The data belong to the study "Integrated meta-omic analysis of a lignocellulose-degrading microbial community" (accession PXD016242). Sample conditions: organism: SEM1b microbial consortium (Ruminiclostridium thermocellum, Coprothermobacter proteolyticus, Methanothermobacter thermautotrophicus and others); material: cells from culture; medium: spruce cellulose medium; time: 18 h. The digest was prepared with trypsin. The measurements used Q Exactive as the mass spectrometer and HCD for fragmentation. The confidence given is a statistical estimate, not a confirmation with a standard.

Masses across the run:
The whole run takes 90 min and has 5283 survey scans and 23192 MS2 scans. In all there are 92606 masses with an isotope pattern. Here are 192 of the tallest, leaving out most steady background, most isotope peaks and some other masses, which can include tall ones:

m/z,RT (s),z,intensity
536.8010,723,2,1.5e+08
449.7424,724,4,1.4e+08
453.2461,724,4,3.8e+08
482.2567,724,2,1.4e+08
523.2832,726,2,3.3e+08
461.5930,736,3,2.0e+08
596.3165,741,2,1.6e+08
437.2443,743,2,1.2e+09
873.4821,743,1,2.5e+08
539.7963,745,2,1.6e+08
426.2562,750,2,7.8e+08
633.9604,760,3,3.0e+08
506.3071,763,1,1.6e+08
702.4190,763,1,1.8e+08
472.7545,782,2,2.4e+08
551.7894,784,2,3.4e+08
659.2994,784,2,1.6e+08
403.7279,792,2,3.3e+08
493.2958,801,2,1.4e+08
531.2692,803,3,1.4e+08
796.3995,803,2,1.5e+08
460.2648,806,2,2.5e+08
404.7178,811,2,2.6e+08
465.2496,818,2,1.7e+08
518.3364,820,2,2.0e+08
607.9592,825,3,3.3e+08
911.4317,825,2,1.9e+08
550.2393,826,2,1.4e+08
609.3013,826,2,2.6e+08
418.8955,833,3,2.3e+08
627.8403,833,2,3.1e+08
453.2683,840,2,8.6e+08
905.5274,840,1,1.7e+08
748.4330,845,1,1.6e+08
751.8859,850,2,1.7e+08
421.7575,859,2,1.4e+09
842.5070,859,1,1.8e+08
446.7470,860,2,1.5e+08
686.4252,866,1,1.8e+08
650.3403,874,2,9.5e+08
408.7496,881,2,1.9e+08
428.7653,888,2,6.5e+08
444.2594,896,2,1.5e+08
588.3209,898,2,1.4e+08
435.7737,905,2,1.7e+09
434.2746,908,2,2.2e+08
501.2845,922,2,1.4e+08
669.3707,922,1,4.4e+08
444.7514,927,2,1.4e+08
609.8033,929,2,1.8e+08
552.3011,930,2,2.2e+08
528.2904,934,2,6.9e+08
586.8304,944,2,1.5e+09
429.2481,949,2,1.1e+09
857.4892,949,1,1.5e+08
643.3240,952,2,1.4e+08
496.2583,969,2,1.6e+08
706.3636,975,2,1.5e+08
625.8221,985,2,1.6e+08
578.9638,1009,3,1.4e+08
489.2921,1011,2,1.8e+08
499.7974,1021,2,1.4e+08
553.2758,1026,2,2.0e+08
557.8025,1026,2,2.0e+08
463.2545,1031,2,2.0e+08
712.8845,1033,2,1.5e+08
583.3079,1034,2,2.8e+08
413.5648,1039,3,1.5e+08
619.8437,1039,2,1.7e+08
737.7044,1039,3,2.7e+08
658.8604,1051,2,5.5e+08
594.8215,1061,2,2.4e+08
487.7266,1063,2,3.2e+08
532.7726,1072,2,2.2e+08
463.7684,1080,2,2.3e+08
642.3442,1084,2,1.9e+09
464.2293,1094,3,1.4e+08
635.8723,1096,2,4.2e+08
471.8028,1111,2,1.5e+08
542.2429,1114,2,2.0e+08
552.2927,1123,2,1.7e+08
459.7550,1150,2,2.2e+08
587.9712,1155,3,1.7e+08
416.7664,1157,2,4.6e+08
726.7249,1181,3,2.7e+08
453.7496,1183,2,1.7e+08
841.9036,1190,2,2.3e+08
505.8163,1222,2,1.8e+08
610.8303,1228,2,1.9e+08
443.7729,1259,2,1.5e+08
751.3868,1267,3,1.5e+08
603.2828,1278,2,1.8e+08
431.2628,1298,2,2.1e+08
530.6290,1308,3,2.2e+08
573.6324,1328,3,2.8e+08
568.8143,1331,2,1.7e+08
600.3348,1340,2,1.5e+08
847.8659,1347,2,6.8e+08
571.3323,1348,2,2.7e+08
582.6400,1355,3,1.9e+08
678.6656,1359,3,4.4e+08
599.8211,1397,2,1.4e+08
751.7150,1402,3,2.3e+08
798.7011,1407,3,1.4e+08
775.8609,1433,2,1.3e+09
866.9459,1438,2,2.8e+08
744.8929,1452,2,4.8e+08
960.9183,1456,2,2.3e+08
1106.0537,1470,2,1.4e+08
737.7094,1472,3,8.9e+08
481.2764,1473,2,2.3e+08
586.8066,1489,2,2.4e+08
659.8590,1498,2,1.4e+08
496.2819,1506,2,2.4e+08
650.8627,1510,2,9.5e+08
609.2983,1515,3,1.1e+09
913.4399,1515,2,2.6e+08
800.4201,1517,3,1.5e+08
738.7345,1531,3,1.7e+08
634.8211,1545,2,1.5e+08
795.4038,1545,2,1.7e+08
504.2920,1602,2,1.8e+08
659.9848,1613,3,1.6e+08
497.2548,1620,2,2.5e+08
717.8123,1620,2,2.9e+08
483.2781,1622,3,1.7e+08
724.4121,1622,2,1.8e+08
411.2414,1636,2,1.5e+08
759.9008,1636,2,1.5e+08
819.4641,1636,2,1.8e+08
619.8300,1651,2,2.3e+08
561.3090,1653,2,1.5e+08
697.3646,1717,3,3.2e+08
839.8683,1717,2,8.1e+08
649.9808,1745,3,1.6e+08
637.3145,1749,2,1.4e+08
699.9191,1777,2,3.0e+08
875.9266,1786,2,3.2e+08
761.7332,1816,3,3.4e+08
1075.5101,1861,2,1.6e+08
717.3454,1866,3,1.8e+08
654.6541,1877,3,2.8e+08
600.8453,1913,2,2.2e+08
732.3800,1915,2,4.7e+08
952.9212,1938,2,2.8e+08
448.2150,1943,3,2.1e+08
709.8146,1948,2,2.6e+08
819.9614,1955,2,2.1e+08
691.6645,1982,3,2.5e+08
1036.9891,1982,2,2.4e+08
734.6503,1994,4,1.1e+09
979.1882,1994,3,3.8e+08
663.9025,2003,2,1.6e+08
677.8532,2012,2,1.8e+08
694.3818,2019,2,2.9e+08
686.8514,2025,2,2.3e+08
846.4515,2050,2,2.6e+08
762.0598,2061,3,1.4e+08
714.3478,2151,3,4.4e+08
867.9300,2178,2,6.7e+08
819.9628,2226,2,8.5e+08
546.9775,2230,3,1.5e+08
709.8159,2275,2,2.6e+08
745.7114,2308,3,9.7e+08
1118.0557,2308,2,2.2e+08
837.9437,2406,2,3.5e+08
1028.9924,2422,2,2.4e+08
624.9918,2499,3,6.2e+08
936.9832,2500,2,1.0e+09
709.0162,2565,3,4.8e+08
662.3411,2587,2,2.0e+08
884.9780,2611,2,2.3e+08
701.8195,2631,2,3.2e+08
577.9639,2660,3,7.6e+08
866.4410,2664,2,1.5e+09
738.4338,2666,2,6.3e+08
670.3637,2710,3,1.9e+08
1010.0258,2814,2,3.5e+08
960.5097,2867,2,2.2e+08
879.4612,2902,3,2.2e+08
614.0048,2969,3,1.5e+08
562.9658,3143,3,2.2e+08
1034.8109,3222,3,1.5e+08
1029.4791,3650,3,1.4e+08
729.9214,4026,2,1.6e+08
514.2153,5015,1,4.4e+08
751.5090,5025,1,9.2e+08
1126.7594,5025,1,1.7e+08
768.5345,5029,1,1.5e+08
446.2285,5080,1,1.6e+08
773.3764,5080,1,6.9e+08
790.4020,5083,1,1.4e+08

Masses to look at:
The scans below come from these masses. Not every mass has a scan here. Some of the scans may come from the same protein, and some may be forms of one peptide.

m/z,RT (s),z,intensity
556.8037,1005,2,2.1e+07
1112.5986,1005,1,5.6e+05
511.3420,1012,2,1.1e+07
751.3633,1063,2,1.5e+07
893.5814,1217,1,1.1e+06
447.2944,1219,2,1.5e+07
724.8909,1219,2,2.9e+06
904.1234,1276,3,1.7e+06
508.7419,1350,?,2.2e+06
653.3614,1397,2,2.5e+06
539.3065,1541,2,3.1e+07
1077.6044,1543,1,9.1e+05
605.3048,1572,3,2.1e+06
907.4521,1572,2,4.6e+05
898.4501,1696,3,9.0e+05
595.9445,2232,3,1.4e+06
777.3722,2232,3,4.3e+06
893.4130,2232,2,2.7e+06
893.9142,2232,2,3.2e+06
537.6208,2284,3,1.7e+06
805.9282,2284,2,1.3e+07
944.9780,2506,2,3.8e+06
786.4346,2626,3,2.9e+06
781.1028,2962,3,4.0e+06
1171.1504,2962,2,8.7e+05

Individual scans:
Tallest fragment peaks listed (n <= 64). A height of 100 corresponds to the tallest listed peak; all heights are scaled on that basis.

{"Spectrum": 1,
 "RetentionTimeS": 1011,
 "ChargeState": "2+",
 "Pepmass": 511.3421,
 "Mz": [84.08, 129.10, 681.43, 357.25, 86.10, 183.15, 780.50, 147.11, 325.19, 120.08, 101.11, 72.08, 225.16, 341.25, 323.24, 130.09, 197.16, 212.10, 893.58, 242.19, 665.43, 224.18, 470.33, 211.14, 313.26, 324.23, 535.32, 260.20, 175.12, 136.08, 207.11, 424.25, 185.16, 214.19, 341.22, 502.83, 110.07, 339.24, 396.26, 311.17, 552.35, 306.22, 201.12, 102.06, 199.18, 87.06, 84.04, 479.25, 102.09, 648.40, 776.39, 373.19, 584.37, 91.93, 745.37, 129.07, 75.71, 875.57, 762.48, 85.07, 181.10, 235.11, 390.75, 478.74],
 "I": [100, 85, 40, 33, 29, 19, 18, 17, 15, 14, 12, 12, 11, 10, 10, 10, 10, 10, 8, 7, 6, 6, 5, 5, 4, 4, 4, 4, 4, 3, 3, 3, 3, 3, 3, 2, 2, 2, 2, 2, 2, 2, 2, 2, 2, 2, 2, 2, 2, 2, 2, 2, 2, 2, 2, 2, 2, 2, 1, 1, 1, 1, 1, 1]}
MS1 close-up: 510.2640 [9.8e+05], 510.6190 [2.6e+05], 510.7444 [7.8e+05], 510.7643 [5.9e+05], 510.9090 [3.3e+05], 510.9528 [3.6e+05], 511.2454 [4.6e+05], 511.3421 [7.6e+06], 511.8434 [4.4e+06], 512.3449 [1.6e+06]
Peak assignments: 84.08 [immonium K-NH3], 129.10 [y1-H2O], 681.43 [y6], 357.25 [y3], 86.10 [immonium L/I], 780.50 [y7], 147.11 [y1], 325.19 [internal PNL], 101.11 [a1], 72.08 [immonium V], 225.16 [b2-NH3], 341.25 [b3], 323.24 [b3-H2O], 130.09 [y1-NH3], 212.10 [internal PN], 893.58 [y8], 242.19 [b2], 665.43 [b6], 224.18 [b2-H2O], 470.33 [y4], 211.14 [b4-NH3²⁺], 313.26 [a3], 324.23 [b3-NH3], 535.32 [b5-NH3], 260.20 [y2], 424.25 [internal LVPN], 214.19 [a2], 341.22 [y6²⁺], 502.83 [precursor-NH3²⁺], 339.24 [y3-H2O], 311.17 [internal VPN], 552.35 [b5], 87.06 [immonium N], 648.40 [b6-NH3], 584.37 [y5], 875.57 [b8], 762.48 [b7], 390.75 [y7²⁺]
Ranked matches:
* KLVPNLPLK | 0.99
From: FAD dependent oxidoreductase (TEPIRE1_0625, F4LVR3, Tepidanaerobacter acetatoxydans)

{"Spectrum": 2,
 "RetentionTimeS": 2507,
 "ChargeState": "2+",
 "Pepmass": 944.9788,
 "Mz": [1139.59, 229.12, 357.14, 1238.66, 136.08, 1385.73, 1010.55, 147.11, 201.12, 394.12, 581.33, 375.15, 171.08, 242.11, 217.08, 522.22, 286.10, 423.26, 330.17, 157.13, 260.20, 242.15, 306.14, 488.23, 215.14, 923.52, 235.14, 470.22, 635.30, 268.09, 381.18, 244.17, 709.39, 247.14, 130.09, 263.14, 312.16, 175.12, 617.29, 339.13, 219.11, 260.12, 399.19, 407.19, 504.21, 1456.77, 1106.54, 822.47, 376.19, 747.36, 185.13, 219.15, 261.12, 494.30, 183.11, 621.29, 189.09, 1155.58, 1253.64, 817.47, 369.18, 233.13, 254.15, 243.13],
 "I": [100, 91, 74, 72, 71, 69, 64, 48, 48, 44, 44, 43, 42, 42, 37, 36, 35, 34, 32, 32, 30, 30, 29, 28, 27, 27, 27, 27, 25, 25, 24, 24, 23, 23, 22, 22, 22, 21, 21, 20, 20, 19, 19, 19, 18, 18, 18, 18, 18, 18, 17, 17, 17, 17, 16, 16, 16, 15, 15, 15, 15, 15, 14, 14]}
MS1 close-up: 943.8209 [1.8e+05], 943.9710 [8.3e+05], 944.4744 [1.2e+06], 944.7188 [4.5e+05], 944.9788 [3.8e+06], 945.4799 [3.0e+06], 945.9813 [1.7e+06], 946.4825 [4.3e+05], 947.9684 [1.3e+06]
Peak assignments: nothing assigned
Ranked matches: no reliable match

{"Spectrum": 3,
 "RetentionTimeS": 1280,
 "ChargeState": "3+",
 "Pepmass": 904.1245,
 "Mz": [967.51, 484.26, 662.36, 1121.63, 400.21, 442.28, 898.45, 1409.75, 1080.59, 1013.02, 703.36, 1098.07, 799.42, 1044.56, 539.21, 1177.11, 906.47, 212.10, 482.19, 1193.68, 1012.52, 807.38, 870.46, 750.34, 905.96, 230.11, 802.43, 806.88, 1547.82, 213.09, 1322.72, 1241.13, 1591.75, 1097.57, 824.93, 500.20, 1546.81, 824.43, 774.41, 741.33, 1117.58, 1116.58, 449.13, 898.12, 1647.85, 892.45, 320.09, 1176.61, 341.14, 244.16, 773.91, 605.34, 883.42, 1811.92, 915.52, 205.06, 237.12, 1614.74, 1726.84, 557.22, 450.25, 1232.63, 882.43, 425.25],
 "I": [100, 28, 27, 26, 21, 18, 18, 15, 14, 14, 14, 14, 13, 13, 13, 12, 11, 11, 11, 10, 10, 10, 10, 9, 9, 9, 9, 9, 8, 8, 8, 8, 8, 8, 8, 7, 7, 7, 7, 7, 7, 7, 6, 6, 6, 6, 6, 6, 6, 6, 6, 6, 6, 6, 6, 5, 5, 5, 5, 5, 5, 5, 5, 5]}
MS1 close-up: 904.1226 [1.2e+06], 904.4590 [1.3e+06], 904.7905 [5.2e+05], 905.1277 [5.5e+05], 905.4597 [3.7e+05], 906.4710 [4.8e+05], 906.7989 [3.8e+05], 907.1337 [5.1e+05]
Peak assignments: 967.51 [y9], 484.26 [y9²⁺], 662.36 [y6], 400.21 [y7²⁺], 442.28 [y4], 898.45 [precursor-NH3³⁺], 1409.75 [y13], 1080.59 [y10], 1013.02 [y18²⁺ isotope], 1098.07 [y20²⁺ isotope], 799.42 [y7], 1177.11 [y22²⁺ isotope], 906.47 [y16²⁺ isotope], 212.10 [b2-H2O], 1193.68 [y11], 1012.52 [y18²⁺], 807.38 [b15-NH3²⁺], 870.46 [y8], 750.34 [b14-H2O²⁺], 905.96 [y16²⁺], 230.11 [b2], 806.88 [b15-H2O²⁺], 1547.82 [y14 isotope], 213.09 [b2-NH3], 1322.72 [y12], 1241.13 [y23²⁺], 1097.57 [y20²⁺], 824.93 [y15²⁺ isotope], 500.20 [b5-NH3], 1546.81 [y14], 824.43 [y15²⁺], 774.41 [y14²⁺ isotope], 898.12 [precursor-H2O³⁺], 1647.85 [y15], 1176.61 [y22²⁺], 341.14 [b3-H2O], 773.91 [y14²⁺], 605.34 [y5], 883.42 [b9-NH3], 1726.84 [b16-NH3], 557.22 [b6-NH3], 882.43 [b9-H2O], 425.25 [y4-NH3]
Ranked matches:
* QTEGTGINVYTHSELLPAHGYPGLR | 0.99
From: Hydroxylamine reductase (hcp, O27502, Methanothermobacter thermautotrophicus)

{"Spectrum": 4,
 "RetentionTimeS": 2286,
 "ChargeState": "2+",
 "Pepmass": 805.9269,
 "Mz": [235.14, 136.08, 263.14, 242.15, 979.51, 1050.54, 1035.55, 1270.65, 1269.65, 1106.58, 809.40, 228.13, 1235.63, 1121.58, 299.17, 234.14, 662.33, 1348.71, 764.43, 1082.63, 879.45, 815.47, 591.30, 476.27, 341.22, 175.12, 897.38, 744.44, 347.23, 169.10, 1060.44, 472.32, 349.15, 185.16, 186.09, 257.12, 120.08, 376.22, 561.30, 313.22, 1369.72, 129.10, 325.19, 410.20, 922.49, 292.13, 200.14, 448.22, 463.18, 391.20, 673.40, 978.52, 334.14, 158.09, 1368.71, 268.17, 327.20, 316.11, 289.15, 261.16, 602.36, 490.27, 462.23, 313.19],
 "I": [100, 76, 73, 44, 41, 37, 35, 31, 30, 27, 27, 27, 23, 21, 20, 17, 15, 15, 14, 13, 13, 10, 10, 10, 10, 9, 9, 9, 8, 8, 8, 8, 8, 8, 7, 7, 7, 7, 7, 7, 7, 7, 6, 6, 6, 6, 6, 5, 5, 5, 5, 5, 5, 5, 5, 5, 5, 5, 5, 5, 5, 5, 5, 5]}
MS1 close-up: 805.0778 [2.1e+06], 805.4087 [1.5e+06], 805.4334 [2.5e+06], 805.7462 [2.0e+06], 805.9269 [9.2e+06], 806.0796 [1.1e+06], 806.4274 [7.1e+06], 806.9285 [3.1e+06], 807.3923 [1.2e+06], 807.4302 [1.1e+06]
Peak assignments: 235.14 [a2], 136.08 [immonium Y], 263.14 [b2], 979.51 [y9], 1050.54 [y10], 809.40 [y7], 228.13 [internal IN], 1235.63 [y12], 1121.58 [y11], 299.17 [internal INA], 234.14 [y2], 662.33 [y6], 1348.71 [y13], 591.30 [y5], 476.27 [y4], 347.23 [y3], 186.09 [internal NA], 257.12 [internal NAA], 120.08 [immonium F], 376.22 [b3], 561.30 [b5], 129.10 [y1-H2O], 922.49 [y8], 200.14 [internal IN-CO], 463.18 [internal FADE], 334.14 [internal FAD], 158.09 [internal NA-CO], 327.20 [internal VIN], 316.11 [internal ADE], 261.16 [internal LF], 490.27 [b4], 313.19 [internal AAGL]
Ranked matches:
* YVINAAGLFADEISK | 0.99
From: FAD dependent oxidoreductase (TEPIRE1_0625, F4LVR3, Tepidanaerobacter acetatoxydans)
Likely co-fragmented peptide: GAIVYAGVDYEAILR (2+), giving 175.12 [y1], 242.15 [b3], 341.22 [b4], 472.32 [y4], 764.43 [y6], 879.45 [y7], 978.52 [y8], 1035.55 [y9], 1106.58 [y10], 1269.65 [y11], 1368.71 [y12]

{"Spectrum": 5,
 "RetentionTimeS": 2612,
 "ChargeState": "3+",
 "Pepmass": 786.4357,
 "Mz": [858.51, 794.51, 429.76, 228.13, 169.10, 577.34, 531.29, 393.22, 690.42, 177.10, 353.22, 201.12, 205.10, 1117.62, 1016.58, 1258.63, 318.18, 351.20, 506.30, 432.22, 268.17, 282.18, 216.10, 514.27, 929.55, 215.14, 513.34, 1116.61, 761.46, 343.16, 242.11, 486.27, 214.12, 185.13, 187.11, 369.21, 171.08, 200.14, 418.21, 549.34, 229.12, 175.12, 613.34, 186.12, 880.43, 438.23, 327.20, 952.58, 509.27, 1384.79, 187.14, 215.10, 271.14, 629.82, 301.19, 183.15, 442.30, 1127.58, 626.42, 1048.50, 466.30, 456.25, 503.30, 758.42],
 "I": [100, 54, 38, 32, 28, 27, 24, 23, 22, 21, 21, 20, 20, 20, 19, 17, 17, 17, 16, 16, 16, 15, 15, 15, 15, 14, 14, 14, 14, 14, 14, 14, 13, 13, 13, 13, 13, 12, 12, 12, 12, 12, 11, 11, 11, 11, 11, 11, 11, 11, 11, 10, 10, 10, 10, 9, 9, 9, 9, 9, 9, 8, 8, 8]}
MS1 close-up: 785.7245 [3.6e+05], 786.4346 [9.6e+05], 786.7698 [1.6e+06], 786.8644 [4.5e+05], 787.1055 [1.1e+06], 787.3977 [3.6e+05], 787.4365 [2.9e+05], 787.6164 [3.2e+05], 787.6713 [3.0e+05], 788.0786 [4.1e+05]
Peak assignments: 858.51 [y8], 794.51 [y8-CH4SO], 429.76 [y8²⁺], 228.13 [internal IN], 169.10 [internal AP], 577.34 [y5], 531.29 [b5], 393.22 [y3], 690.42 [y6], 177.10 [a2], 353.22 [internal APAI], 205.10 [b2], 1117.62 [y11], 1016.58 [y10], 318.18 [b3], 506.30 [y4], 432.22 [b4], 268.17 [internal PGL], 282.18 [internal PAI], 216.10 [internal QS], 514.27 [b5-NH3], 929.55 [y9], 215.14 [internal LT], 513.34 [y5-CH4SO], 761.46 [y7], 242.11 [internal SPG], 214.12 [internal NV], 185.13 [internal AI], 369.21 [internal PGLT], 200.14 [internal IN-CO], 613.34 [internal PAIALM(ox)], 186.12 [internal NV-CO], 327.20 [internal INV], 952.58 [y10-CH4SO], 1384.79 [y14], 187.14 [internal LT-CO], 271.14 [internal NVG], 442.30 [y4-CH4SO], 1127.58 [b12], 626.42 [y6-CH4SO], 466.30 [internal PAIAL], 456.25 [internal PGLTS], 503.30 [a5], 758.42 [b8]
Ranked matches:
* GFINVGGIQSPGLTSAPAIALM(ox)VK | 0.99
From: FAD dependent oxidoreductase (TEPIRE1_0625, F4LVR3, Tepidanaerobacter acetatoxydans)

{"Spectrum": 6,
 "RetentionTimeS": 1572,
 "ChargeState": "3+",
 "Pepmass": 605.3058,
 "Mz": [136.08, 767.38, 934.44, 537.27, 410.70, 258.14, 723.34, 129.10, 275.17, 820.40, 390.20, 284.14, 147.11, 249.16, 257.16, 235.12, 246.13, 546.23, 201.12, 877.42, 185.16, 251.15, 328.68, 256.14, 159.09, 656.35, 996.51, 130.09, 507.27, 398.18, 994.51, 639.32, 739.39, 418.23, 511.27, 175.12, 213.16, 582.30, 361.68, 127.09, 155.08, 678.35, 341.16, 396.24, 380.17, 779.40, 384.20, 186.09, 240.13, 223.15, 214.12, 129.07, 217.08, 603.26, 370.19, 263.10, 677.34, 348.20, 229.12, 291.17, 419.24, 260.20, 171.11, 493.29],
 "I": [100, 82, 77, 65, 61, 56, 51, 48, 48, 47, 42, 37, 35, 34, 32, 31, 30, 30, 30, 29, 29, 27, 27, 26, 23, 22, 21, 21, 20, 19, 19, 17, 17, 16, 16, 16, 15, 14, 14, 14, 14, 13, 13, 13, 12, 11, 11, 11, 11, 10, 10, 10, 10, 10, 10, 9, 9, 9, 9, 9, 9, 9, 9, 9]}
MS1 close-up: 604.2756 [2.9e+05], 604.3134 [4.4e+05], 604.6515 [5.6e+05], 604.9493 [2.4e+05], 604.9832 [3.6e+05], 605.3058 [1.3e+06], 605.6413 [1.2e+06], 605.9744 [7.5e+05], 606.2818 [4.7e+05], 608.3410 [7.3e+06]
Peak assignments: 136.08 [immonium Y], 767.38 [b7], 934.44 [y8], 537.27 [y4], 410.70 [y6²⁺], 258.14 [y2-NH3], 723.34 [y5], 129.10 [y1-H2O], 275.17 [y2], 820.40 [y6], 390.20 [y3], 284.14 [internal PW], 147.11 [y1], 257.16 [y2-H2O], 235.12 [internal PH], 546.23 [internal PWFD], 877.42 [y7], 251.15 [internal HL], 256.14 [internal PW-CO], 159.09 [immonium W], 130.09 [y1-NH3], 398.18 [b3], 994.51 [b10], 639.32 [b6], 739.39 [a7], 511.27 [b4], 582.30 [b5], 127.09 [internal GP-CO], 155.08 [internal GP], 341.16 [internal GPW], 380.17 [b3-H2O], 384.20 [b7²⁺], 186.09 [internal GQ], 223.15 [internal HL-CO], 129.07 [internal AG], 370.19 [a3], 263.10 [internal FD], 348.20 [internal PHL], 419.24 [internal PHLA], 171.11 [internal LG]
Ranked matches:
* YPHLAGQLGGPWFDQK | 0.99
From: Hydroxylamine reductase (hcp, O27502, Methanothermobacter thermautotrophicus)

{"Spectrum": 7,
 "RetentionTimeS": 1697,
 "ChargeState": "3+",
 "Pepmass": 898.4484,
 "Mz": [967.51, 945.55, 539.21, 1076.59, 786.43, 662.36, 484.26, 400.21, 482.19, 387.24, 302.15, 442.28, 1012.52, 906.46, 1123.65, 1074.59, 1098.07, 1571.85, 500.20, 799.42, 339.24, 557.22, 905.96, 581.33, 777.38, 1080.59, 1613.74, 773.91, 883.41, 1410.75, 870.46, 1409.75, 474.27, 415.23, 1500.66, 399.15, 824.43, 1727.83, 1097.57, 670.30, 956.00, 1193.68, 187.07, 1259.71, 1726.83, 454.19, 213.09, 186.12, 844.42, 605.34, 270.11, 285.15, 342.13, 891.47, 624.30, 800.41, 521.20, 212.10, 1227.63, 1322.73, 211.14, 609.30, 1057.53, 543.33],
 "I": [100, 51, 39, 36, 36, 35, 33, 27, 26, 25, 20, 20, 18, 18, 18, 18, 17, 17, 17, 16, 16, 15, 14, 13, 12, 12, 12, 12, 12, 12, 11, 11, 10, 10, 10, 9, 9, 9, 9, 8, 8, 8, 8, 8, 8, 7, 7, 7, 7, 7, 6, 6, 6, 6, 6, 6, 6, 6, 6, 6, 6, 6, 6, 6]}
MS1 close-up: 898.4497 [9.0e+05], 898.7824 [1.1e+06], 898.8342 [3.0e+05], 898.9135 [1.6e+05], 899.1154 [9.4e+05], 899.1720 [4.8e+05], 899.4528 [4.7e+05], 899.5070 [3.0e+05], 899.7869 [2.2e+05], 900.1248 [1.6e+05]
Compared with scan 3, this peptide measures about 17.03 Da lighter. The peaks in common include that scan's y11, y12, y13, y14²⁺, y15²⁺, y16²⁺, y18²⁺ and y20²⁺. Moved by the same mass: that scan's b2 to 213.09.
Peak assignments: 967.51 [y9], 539.21 [b6-H2O], 662.36 [y6], 484.26 [y9²⁺], 400.21 [y7²⁺], 482.19 [b5-H2O], 442.28 [y4], 1012.52 [y18²⁺], 906.46 [y16²⁺ isotope], 1098.07 [y20²⁺ isotope], 500.20 [b5], 799.42 [y7], 557.22 [b6], 905.96 [y16²⁺], 1080.59 [y10], 1613.74 [b15], 773.91 [y14²⁺], 883.41 [b9], 1410.75 [y13 isotope], 870.46 [y8], 1409.75 [y13], 1500.66 [b14], 399.15 [b4], 824.43 [y15²⁺], 1727.83 [b16 isotope], 1097.57 [y20²⁺], 670.30 [b7], 1193.68 [y11], 187.07 [internal EG], 1726.83 [b16], 213.09 [b2], 605.34 [y5], 285.15 [internal GIN], 342.13 [b3], 1322.73 [y12], 211.14 [internal LP]
Ranked matches:
* (pyro)-QTEGTGINVYTHSELLPAHGYPGLR | 0.99
From: Hydroxylamine reductase (hcp, O27502, Methanothermobacter thermautotrophicus)
Likely co-fragmented peptide: FGPLKPVGLVDPNTGKEPYAVVQLR (3+), giving 302.15 [b3], 415.23 [b4], 543.33 [b5], 945.55 [y8], 1074.59 [y9], 1123.65 [b11], 1259.71 [y11], 1571.85 [y14]

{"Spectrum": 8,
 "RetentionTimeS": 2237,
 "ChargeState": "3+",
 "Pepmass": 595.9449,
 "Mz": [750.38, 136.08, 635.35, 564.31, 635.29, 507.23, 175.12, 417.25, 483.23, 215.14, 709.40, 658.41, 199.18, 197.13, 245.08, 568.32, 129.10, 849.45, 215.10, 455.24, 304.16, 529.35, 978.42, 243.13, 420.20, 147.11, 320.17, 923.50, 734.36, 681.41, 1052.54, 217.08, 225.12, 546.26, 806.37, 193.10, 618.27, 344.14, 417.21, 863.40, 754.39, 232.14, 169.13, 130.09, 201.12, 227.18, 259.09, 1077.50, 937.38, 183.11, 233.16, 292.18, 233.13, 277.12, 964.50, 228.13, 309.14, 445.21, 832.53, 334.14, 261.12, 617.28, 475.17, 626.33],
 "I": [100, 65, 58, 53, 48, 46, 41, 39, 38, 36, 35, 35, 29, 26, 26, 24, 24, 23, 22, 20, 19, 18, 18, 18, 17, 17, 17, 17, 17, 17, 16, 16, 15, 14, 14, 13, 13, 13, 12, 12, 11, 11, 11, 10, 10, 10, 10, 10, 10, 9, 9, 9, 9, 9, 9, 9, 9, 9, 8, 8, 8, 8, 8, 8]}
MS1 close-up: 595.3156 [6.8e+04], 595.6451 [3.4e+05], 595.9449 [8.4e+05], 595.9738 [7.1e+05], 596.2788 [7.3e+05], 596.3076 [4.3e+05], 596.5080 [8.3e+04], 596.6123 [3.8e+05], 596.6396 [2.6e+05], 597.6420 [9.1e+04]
Peak assignments: 750.38 [y6], 136.08 [immonium Y], 635.35 [y5], 564.31 [y4], 175.12 [y1], 417.25 [y3], 215.14 [a2], 849.45 [y7], 304.16 [y2], 243.13 [b2], 225.12 [b2-H2O], 546.26 [b5-H2O], 344.14 [internal EVD], 937.38 [b8], 445.21 [b4-H2O], 334.14 [internal DAF], 475.17 [internal TDEE]
Ranked matches:
* ELGYTDEEVDAFLER | 0.99
From: Hydroxylamine reductase (hcp, O27502, Methanothermobacter thermautotrophicus)

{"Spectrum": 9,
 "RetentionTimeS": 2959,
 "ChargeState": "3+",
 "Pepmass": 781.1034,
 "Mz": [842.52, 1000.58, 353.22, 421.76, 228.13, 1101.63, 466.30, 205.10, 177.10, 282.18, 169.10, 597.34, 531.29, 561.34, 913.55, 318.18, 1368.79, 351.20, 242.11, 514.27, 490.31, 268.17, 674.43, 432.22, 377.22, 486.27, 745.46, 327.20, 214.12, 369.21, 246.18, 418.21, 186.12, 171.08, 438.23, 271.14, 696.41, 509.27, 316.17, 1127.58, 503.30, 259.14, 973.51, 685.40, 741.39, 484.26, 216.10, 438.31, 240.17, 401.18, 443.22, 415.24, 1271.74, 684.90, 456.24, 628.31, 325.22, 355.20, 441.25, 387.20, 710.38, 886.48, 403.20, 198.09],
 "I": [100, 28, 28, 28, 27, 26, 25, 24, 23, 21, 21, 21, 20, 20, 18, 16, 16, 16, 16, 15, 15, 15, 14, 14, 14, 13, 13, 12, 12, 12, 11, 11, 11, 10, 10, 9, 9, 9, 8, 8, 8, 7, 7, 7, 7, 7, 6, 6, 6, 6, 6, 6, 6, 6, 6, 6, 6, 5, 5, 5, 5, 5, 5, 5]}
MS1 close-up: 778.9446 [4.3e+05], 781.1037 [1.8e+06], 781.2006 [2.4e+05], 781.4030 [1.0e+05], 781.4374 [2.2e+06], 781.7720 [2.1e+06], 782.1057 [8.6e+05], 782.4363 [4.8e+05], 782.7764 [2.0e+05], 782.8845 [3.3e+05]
Relative to scan 5, the neutral mass is about 16.00 Da lighter. Shared peaks include that scan's b2, b3, b4, b5 and b12. Shifted by that mass: scan 5's y3 to 377.22, y4 to 490.31, y5 to 561.34, y6 to 674.43, y7 to 745.46.
Peak assignments: 842.52 [y8], 1000.58 [y10], 353.22 [internal APAI], 421.76 [y8²⁺], 228.13 [internal IN], 1101.63 [y11], 466.30 [internal PAIAL], 205.10 [b2], 177.10 [a2], 282.18 [internal PAI], 169.10 [internal AP], 597.34 [internal PAIALM], 531.29 [b5], 561.34 [y5], 913.55 [y9], 318.18 [b3], 1368.79 [y14], 242.11 [internal SPG], 514.27 [b5-NH3], 490.31 [y4], 268.17 [internal PGL], 674.43 [y6], 432.22 [b4], 377.22 [y3], 745.46 [y7], 327.20 [internal INV], 214.12 [internal NV], 369.21 [internal PGLT], 246.18 [y2], 186.12 [internal NV-CO], 271.14 [internal NVG], 316.17 [internal ALM], 1127.58 [b12], 503.30 [a5], 973.51 [b10], 685.40 [y14²⁺ isotope], 741.39 [b8-NH3], 216.10 [internal QS], 415.24 [internal ALMV], 1271.74 [y13], 684.90 [y14²⁺], 456.24 [internal PGLTS], 628.31 [b7-NH3], 355.20 [internal SPGL], 886.48 [b9], 198.09 [internal QS-H2O]
Ranked matches:
* GFINVGGIQSPGLTSAPAIALMVK | 0.99
From: FAD dependent oxidoreductase (TEPIRE1_0625, F4LVR3, Tepidanaerobacter acetatoxydans)

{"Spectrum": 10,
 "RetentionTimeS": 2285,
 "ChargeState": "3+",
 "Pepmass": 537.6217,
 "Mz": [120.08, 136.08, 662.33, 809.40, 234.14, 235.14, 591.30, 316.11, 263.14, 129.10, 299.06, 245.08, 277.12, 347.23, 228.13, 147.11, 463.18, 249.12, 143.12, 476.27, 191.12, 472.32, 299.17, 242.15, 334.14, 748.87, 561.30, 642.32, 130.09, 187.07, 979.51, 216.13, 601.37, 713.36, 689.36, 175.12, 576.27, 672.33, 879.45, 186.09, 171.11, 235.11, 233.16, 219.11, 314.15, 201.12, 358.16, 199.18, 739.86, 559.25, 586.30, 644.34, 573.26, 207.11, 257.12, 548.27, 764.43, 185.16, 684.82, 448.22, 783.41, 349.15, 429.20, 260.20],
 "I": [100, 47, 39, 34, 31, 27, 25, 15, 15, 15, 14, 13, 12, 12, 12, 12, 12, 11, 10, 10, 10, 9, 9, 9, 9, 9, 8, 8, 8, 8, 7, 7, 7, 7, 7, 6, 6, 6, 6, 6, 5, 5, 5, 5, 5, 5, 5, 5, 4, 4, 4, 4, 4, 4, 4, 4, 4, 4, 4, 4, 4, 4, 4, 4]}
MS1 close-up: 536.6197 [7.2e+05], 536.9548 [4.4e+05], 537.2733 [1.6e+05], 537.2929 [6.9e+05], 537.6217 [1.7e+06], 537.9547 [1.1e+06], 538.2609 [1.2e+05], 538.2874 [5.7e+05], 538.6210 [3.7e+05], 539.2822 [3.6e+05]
The same neutral mass as scan 4, at another charge and at about the same time. Recurring here: scan 4's b5, y2, y3, y4, y5, y6, y7 and y9.
Peak assignments: 120.08 [immonium F], 136.08 [immonium Y], 662.33 [y6], 809.40 [y7], 234.14 [y2], 235.14 [a2], 591.30 [y5], 316.11 [internal ADE], 263.14 [b2], 129.10 [y1-H2O], 245.08 [internal DE], 347.23 [y3], 228.13 [internal IN], 147.11 [y1], 463.18 [internal FADE], 143.12 [internal GL-CO], 476.27 [y4], 191.12 [internal FA-CO], 299.17 [internal INA], 242.15 [internal AGL], 334.14 [internal FAD], 561.30 [b5], 130.09 [y1-NH3], 187.07 [internal AD], 979.51 [y9], 216.13 [y2-H2O], 689.36 [b7], 672.33 [b7-NH3], 186.09 [internal NA], 171.11 [internal GL], 219.11 [internal FA], 314.15 [internal NAAG], 201.12 [internal IS], 358.16 [internal DEI], 257.12 [internal NAA], 429.20 [internal ADEI]
Ranked matches:
* YVINAAGLFADEISK | 0.99
From: FAD dependent oxidoreductase (TEPIRE1_0625, F4LVR3, Tepidanaerobacter acetatoxydans)

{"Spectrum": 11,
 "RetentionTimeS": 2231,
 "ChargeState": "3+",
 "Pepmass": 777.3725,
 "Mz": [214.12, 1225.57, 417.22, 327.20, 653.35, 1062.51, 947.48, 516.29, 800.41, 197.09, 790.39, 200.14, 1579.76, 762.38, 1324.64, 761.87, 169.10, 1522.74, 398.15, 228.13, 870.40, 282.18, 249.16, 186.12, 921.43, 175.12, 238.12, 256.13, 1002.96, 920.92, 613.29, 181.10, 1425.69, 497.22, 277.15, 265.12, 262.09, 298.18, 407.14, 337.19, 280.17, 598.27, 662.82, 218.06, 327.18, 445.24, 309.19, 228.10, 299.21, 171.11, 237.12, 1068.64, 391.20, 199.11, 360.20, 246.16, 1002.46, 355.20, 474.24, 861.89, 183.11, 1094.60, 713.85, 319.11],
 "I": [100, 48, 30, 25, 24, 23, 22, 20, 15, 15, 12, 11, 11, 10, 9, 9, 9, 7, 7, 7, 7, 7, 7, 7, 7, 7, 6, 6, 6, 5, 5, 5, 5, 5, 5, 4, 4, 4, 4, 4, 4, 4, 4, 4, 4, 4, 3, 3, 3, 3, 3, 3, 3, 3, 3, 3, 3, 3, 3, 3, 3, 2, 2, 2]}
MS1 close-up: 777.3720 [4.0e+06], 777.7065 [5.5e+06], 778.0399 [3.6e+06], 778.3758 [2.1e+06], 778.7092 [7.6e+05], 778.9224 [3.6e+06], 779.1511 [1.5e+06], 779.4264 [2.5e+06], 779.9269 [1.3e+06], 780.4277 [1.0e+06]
Peak assignments: nothing assigned
Ranked matches: unknown

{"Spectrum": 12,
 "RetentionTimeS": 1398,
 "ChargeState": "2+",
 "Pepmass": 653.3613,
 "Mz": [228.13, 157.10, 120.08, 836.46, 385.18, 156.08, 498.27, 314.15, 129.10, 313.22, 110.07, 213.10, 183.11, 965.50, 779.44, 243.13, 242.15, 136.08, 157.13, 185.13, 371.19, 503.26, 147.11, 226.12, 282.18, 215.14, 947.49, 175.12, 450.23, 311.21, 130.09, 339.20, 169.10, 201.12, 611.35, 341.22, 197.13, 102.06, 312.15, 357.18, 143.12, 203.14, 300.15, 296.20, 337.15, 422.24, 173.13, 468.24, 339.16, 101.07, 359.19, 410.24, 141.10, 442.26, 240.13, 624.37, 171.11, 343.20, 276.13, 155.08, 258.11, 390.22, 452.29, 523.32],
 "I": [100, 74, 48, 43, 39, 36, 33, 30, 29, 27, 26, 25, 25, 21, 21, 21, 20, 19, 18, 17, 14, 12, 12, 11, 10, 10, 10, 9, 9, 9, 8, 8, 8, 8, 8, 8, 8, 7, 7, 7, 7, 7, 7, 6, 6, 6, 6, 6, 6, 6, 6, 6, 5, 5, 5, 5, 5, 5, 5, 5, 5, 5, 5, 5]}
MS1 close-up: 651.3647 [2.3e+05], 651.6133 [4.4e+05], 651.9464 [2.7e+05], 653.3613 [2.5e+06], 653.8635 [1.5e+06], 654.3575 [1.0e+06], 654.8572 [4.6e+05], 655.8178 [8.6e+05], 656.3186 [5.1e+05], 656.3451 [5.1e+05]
Peak assignments: 228.13 [b3], 157.10 [b2], 836.46 [y9], 385.18 [y4], 156.08 [y1], 498.27 [y5], 314.15 [y3], 129.10 [a2], 313.22 [a4], 110.07 [immonium H], 213.10 [y2], 965.50 [y10], 779.44 [y8], 243.13 [internal LE], 242.15 [internal GAL], 157.13 [internal AL-CO], 185.13 [internal AL], 371.19 [internal GALE], 226.12 [internal GPA], 282.18 [internal PAI], 215.14 [internal LE-CO], 947.49 [y10-H2O], 339.20 [internal GPAI], 169.10 [internal PA], 611.35 [y6], 341.22 [b4], 102.06 [immonium E], 300.15 [internal LEG], 141.10 [internal PA-CO], 343.20 [internal IATG], 155.08 [internal GP], 390.22 [y8²⁺]
Ranked matches:
* VGALEGPAIIATGH | 0.99
From: Hydroxylamine reductase (hcp, O27502, Methanothermobacter thermautotrophicus)

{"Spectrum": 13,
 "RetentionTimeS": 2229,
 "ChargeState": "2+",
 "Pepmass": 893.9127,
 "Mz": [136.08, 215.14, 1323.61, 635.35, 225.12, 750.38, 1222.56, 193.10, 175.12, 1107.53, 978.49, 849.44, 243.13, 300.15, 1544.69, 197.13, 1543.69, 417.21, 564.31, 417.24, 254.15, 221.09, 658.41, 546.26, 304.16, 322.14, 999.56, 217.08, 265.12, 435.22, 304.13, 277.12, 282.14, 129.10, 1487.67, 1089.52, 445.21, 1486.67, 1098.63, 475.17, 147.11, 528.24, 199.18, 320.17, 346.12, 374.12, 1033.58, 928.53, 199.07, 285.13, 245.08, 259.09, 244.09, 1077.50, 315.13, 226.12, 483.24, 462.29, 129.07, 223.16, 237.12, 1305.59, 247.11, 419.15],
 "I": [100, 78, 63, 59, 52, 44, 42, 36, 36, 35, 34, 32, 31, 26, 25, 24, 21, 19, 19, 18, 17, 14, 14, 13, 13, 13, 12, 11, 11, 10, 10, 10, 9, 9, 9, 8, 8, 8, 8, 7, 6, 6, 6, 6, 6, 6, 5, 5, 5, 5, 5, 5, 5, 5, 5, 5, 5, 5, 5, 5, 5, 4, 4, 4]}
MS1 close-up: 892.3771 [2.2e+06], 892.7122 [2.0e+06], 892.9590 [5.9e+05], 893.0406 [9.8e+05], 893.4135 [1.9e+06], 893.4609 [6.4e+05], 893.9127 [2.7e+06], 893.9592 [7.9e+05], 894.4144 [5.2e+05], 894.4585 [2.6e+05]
Peak assignments: 136.08 [immonium Y], 215.14 [a2], 1323.61 [y11], 635.35 [y5], 225.12 [b2-H2O], 750.38 [y6], 1222.56 [y10], 193.10 [internal GY-CO], 175.12 [y1], 1107.53 [y9], 978.49 [y8], 849.44 [y7], 243.13 [b2], 300.15 [b3], 1544.69 [y13 isotope], 1543.69 [y13], 564.31 [y4], 417.24 [y3], 221.09 [internal GY], 546.26 [b5-H2O], 304.16 [y2], 322.14 [internal GYT], 217.08 [internal TD], 265.12 [internal YT], 435.22 [internal LGYT], 304.13 [internal GYT-H2O], 282.14 [b3-H2O], 1487.67 [y12 isotope], 1089.52 [y9-H2O], 445.21 [b4-H2O], 1486.67 [y12], 475.17 [internal TDEE], 346.12 [internal TDE], 374.12 [internal DEE], 199.07 [internal TD-H2O], 245.08 [internal DE], 259.09 [internal EE], 237.12 [internal YT-CO], 1305.59 [y11-H2O], 247.11 [internal YT-H2O]
Ranked matches:
* ELGYTDEEVDAFLER via the M+1 peak | 0.99
From: Hydroxylamine reductase (hcp, O27502, Methanothermobacter thermautotrophicus)

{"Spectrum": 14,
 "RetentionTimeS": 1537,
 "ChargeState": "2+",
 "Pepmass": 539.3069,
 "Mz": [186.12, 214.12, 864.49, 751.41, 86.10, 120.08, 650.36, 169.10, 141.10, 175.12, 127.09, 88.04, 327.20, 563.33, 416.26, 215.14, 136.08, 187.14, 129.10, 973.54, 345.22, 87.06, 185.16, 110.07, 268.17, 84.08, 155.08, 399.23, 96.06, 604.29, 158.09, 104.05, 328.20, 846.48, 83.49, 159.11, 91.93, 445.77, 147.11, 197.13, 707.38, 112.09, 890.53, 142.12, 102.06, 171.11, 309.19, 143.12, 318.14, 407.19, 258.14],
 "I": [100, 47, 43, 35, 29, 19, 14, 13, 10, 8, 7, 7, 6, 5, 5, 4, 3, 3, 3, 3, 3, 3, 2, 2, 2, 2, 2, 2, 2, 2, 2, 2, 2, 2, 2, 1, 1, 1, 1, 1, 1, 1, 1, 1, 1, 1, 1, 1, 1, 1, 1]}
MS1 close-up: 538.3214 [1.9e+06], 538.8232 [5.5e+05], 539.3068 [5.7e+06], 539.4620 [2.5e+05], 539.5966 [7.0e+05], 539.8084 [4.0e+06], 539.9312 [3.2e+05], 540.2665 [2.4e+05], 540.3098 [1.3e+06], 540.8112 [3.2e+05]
Peak assignments: 186.12 [a2], 214.12 [b2], 864.49 [y8], 751.41 [y7], 86.10 [immonium L/I], 120.08 [immonium F], 650.36 [y6], 175.12 [y1], 327.20 [b3], 563.33 [y5], 416.26 [y4], 215.14 [internal IT], 187.14 [internal IT-CO], 345.22 [y3], 87.06 [a1], 399.23 [y4-NH3], 158.09 [y1-NH3], 328.20 [y3-NH3], 846.48 [y8-H2O], 197.13 [internal IT-H2O], 112.09 [immonium R-NH3], 171.11 [internal GL], 309.19 [b3-H2O], 143.12 [internal GL-CO], 407.19 [internal TSFA]
Ranked matches:
* NVITSFAGLR | 0.99
From: FAD dependent oxidoreductase (TEPIRE1_0625, F4LVR3, Tepidanaerobacter acetatoxydans)

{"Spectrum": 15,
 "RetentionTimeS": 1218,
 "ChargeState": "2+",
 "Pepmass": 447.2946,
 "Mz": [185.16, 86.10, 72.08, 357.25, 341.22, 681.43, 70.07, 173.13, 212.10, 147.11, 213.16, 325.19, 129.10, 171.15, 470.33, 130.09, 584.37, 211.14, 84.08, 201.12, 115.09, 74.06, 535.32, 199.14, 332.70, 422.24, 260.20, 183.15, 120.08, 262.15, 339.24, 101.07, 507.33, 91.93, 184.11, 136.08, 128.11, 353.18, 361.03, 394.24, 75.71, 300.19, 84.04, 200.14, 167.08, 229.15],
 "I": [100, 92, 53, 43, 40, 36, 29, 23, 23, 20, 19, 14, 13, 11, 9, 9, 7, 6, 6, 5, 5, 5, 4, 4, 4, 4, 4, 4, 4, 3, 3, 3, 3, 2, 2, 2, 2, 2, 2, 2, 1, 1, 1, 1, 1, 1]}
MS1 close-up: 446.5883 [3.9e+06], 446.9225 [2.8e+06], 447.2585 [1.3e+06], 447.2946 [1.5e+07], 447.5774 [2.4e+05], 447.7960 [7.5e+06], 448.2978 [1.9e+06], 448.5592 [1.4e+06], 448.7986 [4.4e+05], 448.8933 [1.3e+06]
Against scan 1, this peptide measures about 128.10 Da lighter. Shared peaks include that scan's y1, y2, y3, y4, y5, y6 and y6²⁺. Shifted by that mass: that scan's b3 to 213.16 (b2 here).
Peak assignments: 185.16 [a2], 86.10 [immonium L/I], 72.08 [immonium V], 357.25 [y3], 341.22 [y6²⁺], 681.43 [y6], 70.07 [immonium P], 212.10 [internal PN], 147.11 [y1], 213.16 [b2], 325.19 [internal PNL], 129.10 [y1-H2O], 470.33 [y4], 130.09 [y1-NH3], 584.37 [y5], 211.14 [internal LP], 84.08 [immonium K-NH3], 535.32 [internal PNLPL], 332.70 [y6-NH3²⁺], 422.24 [internal PNLP], 260.20 [y2], 183.15 [internal LP-CO], 339.24 [y3-H2O], 184.11 [internal PN-CO]
Ranked matches:
* LVPNLPLK | 0.99
From: FAD dependent oxidoreductase (TEPIRE1_0625, F4LVR3, Tepidanaerobacter acetatoxydans)

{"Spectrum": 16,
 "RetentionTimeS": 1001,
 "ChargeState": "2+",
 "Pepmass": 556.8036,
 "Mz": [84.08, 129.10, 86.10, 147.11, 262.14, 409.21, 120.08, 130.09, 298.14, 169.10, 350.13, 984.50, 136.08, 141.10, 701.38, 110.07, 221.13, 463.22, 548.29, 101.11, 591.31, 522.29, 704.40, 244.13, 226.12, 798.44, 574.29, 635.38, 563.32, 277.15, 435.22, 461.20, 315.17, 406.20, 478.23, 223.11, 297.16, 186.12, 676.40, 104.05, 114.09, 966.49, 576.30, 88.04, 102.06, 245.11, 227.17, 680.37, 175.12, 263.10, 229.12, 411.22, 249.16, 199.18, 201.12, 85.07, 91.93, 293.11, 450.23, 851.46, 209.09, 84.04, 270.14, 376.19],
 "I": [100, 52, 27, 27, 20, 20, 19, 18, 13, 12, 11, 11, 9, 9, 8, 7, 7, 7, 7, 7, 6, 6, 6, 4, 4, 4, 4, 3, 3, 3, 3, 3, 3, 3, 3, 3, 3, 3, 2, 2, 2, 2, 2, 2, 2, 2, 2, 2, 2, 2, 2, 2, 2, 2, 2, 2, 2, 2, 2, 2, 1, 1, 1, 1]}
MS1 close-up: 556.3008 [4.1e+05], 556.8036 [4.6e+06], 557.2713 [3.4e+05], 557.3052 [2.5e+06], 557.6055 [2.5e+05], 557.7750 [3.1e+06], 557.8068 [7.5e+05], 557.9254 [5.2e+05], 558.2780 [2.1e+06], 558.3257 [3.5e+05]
Peak assignments: 84.08 [immonium K-NH3], 129.10 [y1-H2O], 86.10 [immonium L/I], 147.11 [y1], 262.14 [y2], 409.21 [y3], 120.08 [immonium F], 130.09 [y1-NH3], 298.14 [b3-NH3], 169.10 [b2-NH3], 350.13 [internal GEY], 984.50 [y8], 136.08 [immonium Y], 463.22 [internal GEYL], 548.29 [precursor-NH3²⁺], 101.11 [a1], 591.31 [b5], 522.29 [y4], 704.40 [b6], 244.13 [y2-H2O], 798.44 [y6], 574.29 [b5-NH3], 635.38 [y5], 563.32 [a5], 277.15 [internal YL], 461.20 [b4-NH3], 315.17 [b3], 406.20 [internal EYL], 478.23 [b4], 297.16 [b3-H2O], 186.12 [b2], 676.40 [a6], 966.49 [b8], 88.04 [immonium D], 102.06 [immonium E], 245.11 [y2-NH3], 227.17 [internal LI], 263.10 [internal FD], 249.16 [internal YL-CO], 199.18 [internal LI-CO], 293.11 [internal EY], 450.23 [a4], 851.46 [b7], 84.04 [immonium E-H2O], 376.19 [internal IFD]
Ranked matches:
* KGEYLIFDK | 0.99
From: FAD dependent oxidoreductase (TEPIRE1_0625, F4LVR3, Tepidanaerobacter acetatoxydans)

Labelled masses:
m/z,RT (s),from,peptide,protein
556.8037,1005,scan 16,KGEYLIFDK,FAD dependent oxidoreductase (F4LVR3)
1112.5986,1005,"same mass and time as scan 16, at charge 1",KGEYLIFDK,FAD dependent oxidoreductase (F4LVR3)
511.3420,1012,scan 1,KLVPNLPLK,FAD dependent oxidoreductase (F4LVR3)
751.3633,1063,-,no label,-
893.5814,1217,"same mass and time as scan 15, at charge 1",LVPNLPLK,FAD dependent oxidoreductase (F4LVR3)
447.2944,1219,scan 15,LVPNLPLK,FAD dependent oxidoreductase (F4LVR3)
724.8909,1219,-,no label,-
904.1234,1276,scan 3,QTEGTGINVYTHSELLPAHGYPGLR,hcp
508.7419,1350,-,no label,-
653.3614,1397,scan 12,VGALEGPAIIATGH,hcp
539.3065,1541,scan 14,NVITSFAGLR,FAD dependent oxidoreductase (F4LVR3)
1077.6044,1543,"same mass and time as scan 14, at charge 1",NVITSFAGLR,FAD dependent oxidoreductase (F4LVR3)
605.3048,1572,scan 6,YPHLAGQLGGPWFDQK,hcp
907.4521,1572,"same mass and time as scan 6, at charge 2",YPHLAGQLGGPWFDQK,hcp
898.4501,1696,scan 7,(pyro)-QTEGTGINVYTHSELLPAHGYPGLR,hcp
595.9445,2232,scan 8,ELGYTDEEVDAFLER,hcp
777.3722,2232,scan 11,no label,-
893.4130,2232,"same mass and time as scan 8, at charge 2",ELGYTDEEVDAFLER,hcp
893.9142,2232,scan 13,ELGYTDEEVDAFLER via the M+1 peak,hcp
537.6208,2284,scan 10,YVINAAGLFADEISK,FAD dependent oxidoreductase (F4LVR3)
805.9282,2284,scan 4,YVINAAGLFADEISK,FAD dependent oxidoreductase (F4LVR3)
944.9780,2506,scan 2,no label,-
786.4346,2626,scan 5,GFINVGGIQSPGLTSAPAIALM(ox)VK,FAD dependent oxidoreductase (F4LVR3)
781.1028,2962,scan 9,GFINVGGIQSPGLTSAPAIALMVK,FAD dependent oxidoreductase (F4LVR3)
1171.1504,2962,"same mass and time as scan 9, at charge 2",GFINVGGIQSPGLTSAPAIALMVK,FAD dependent oxidoreductase (F4LVR3)

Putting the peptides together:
- Scans 1, 4, 5, 9, 10, 14, 15 and 16: 6 peptides of FAD dependent oxidoreductase (TEPIRE1_0625, F4LVR3, Tepidanaerobacter acetatoxydans). These scans cover residues 196-210, 223-231, 293-311 and 329-352 of its 490 residues.
- Scans 3, 6, 7, 8, 12 and 13: 4 peptides of Hydroxylamine reductase (hcp, O27502, Methanothermobacter thermautotrophicus). These scans cover residues 50-64, 116-129, 140-164 and 166-181 of its 427 residues.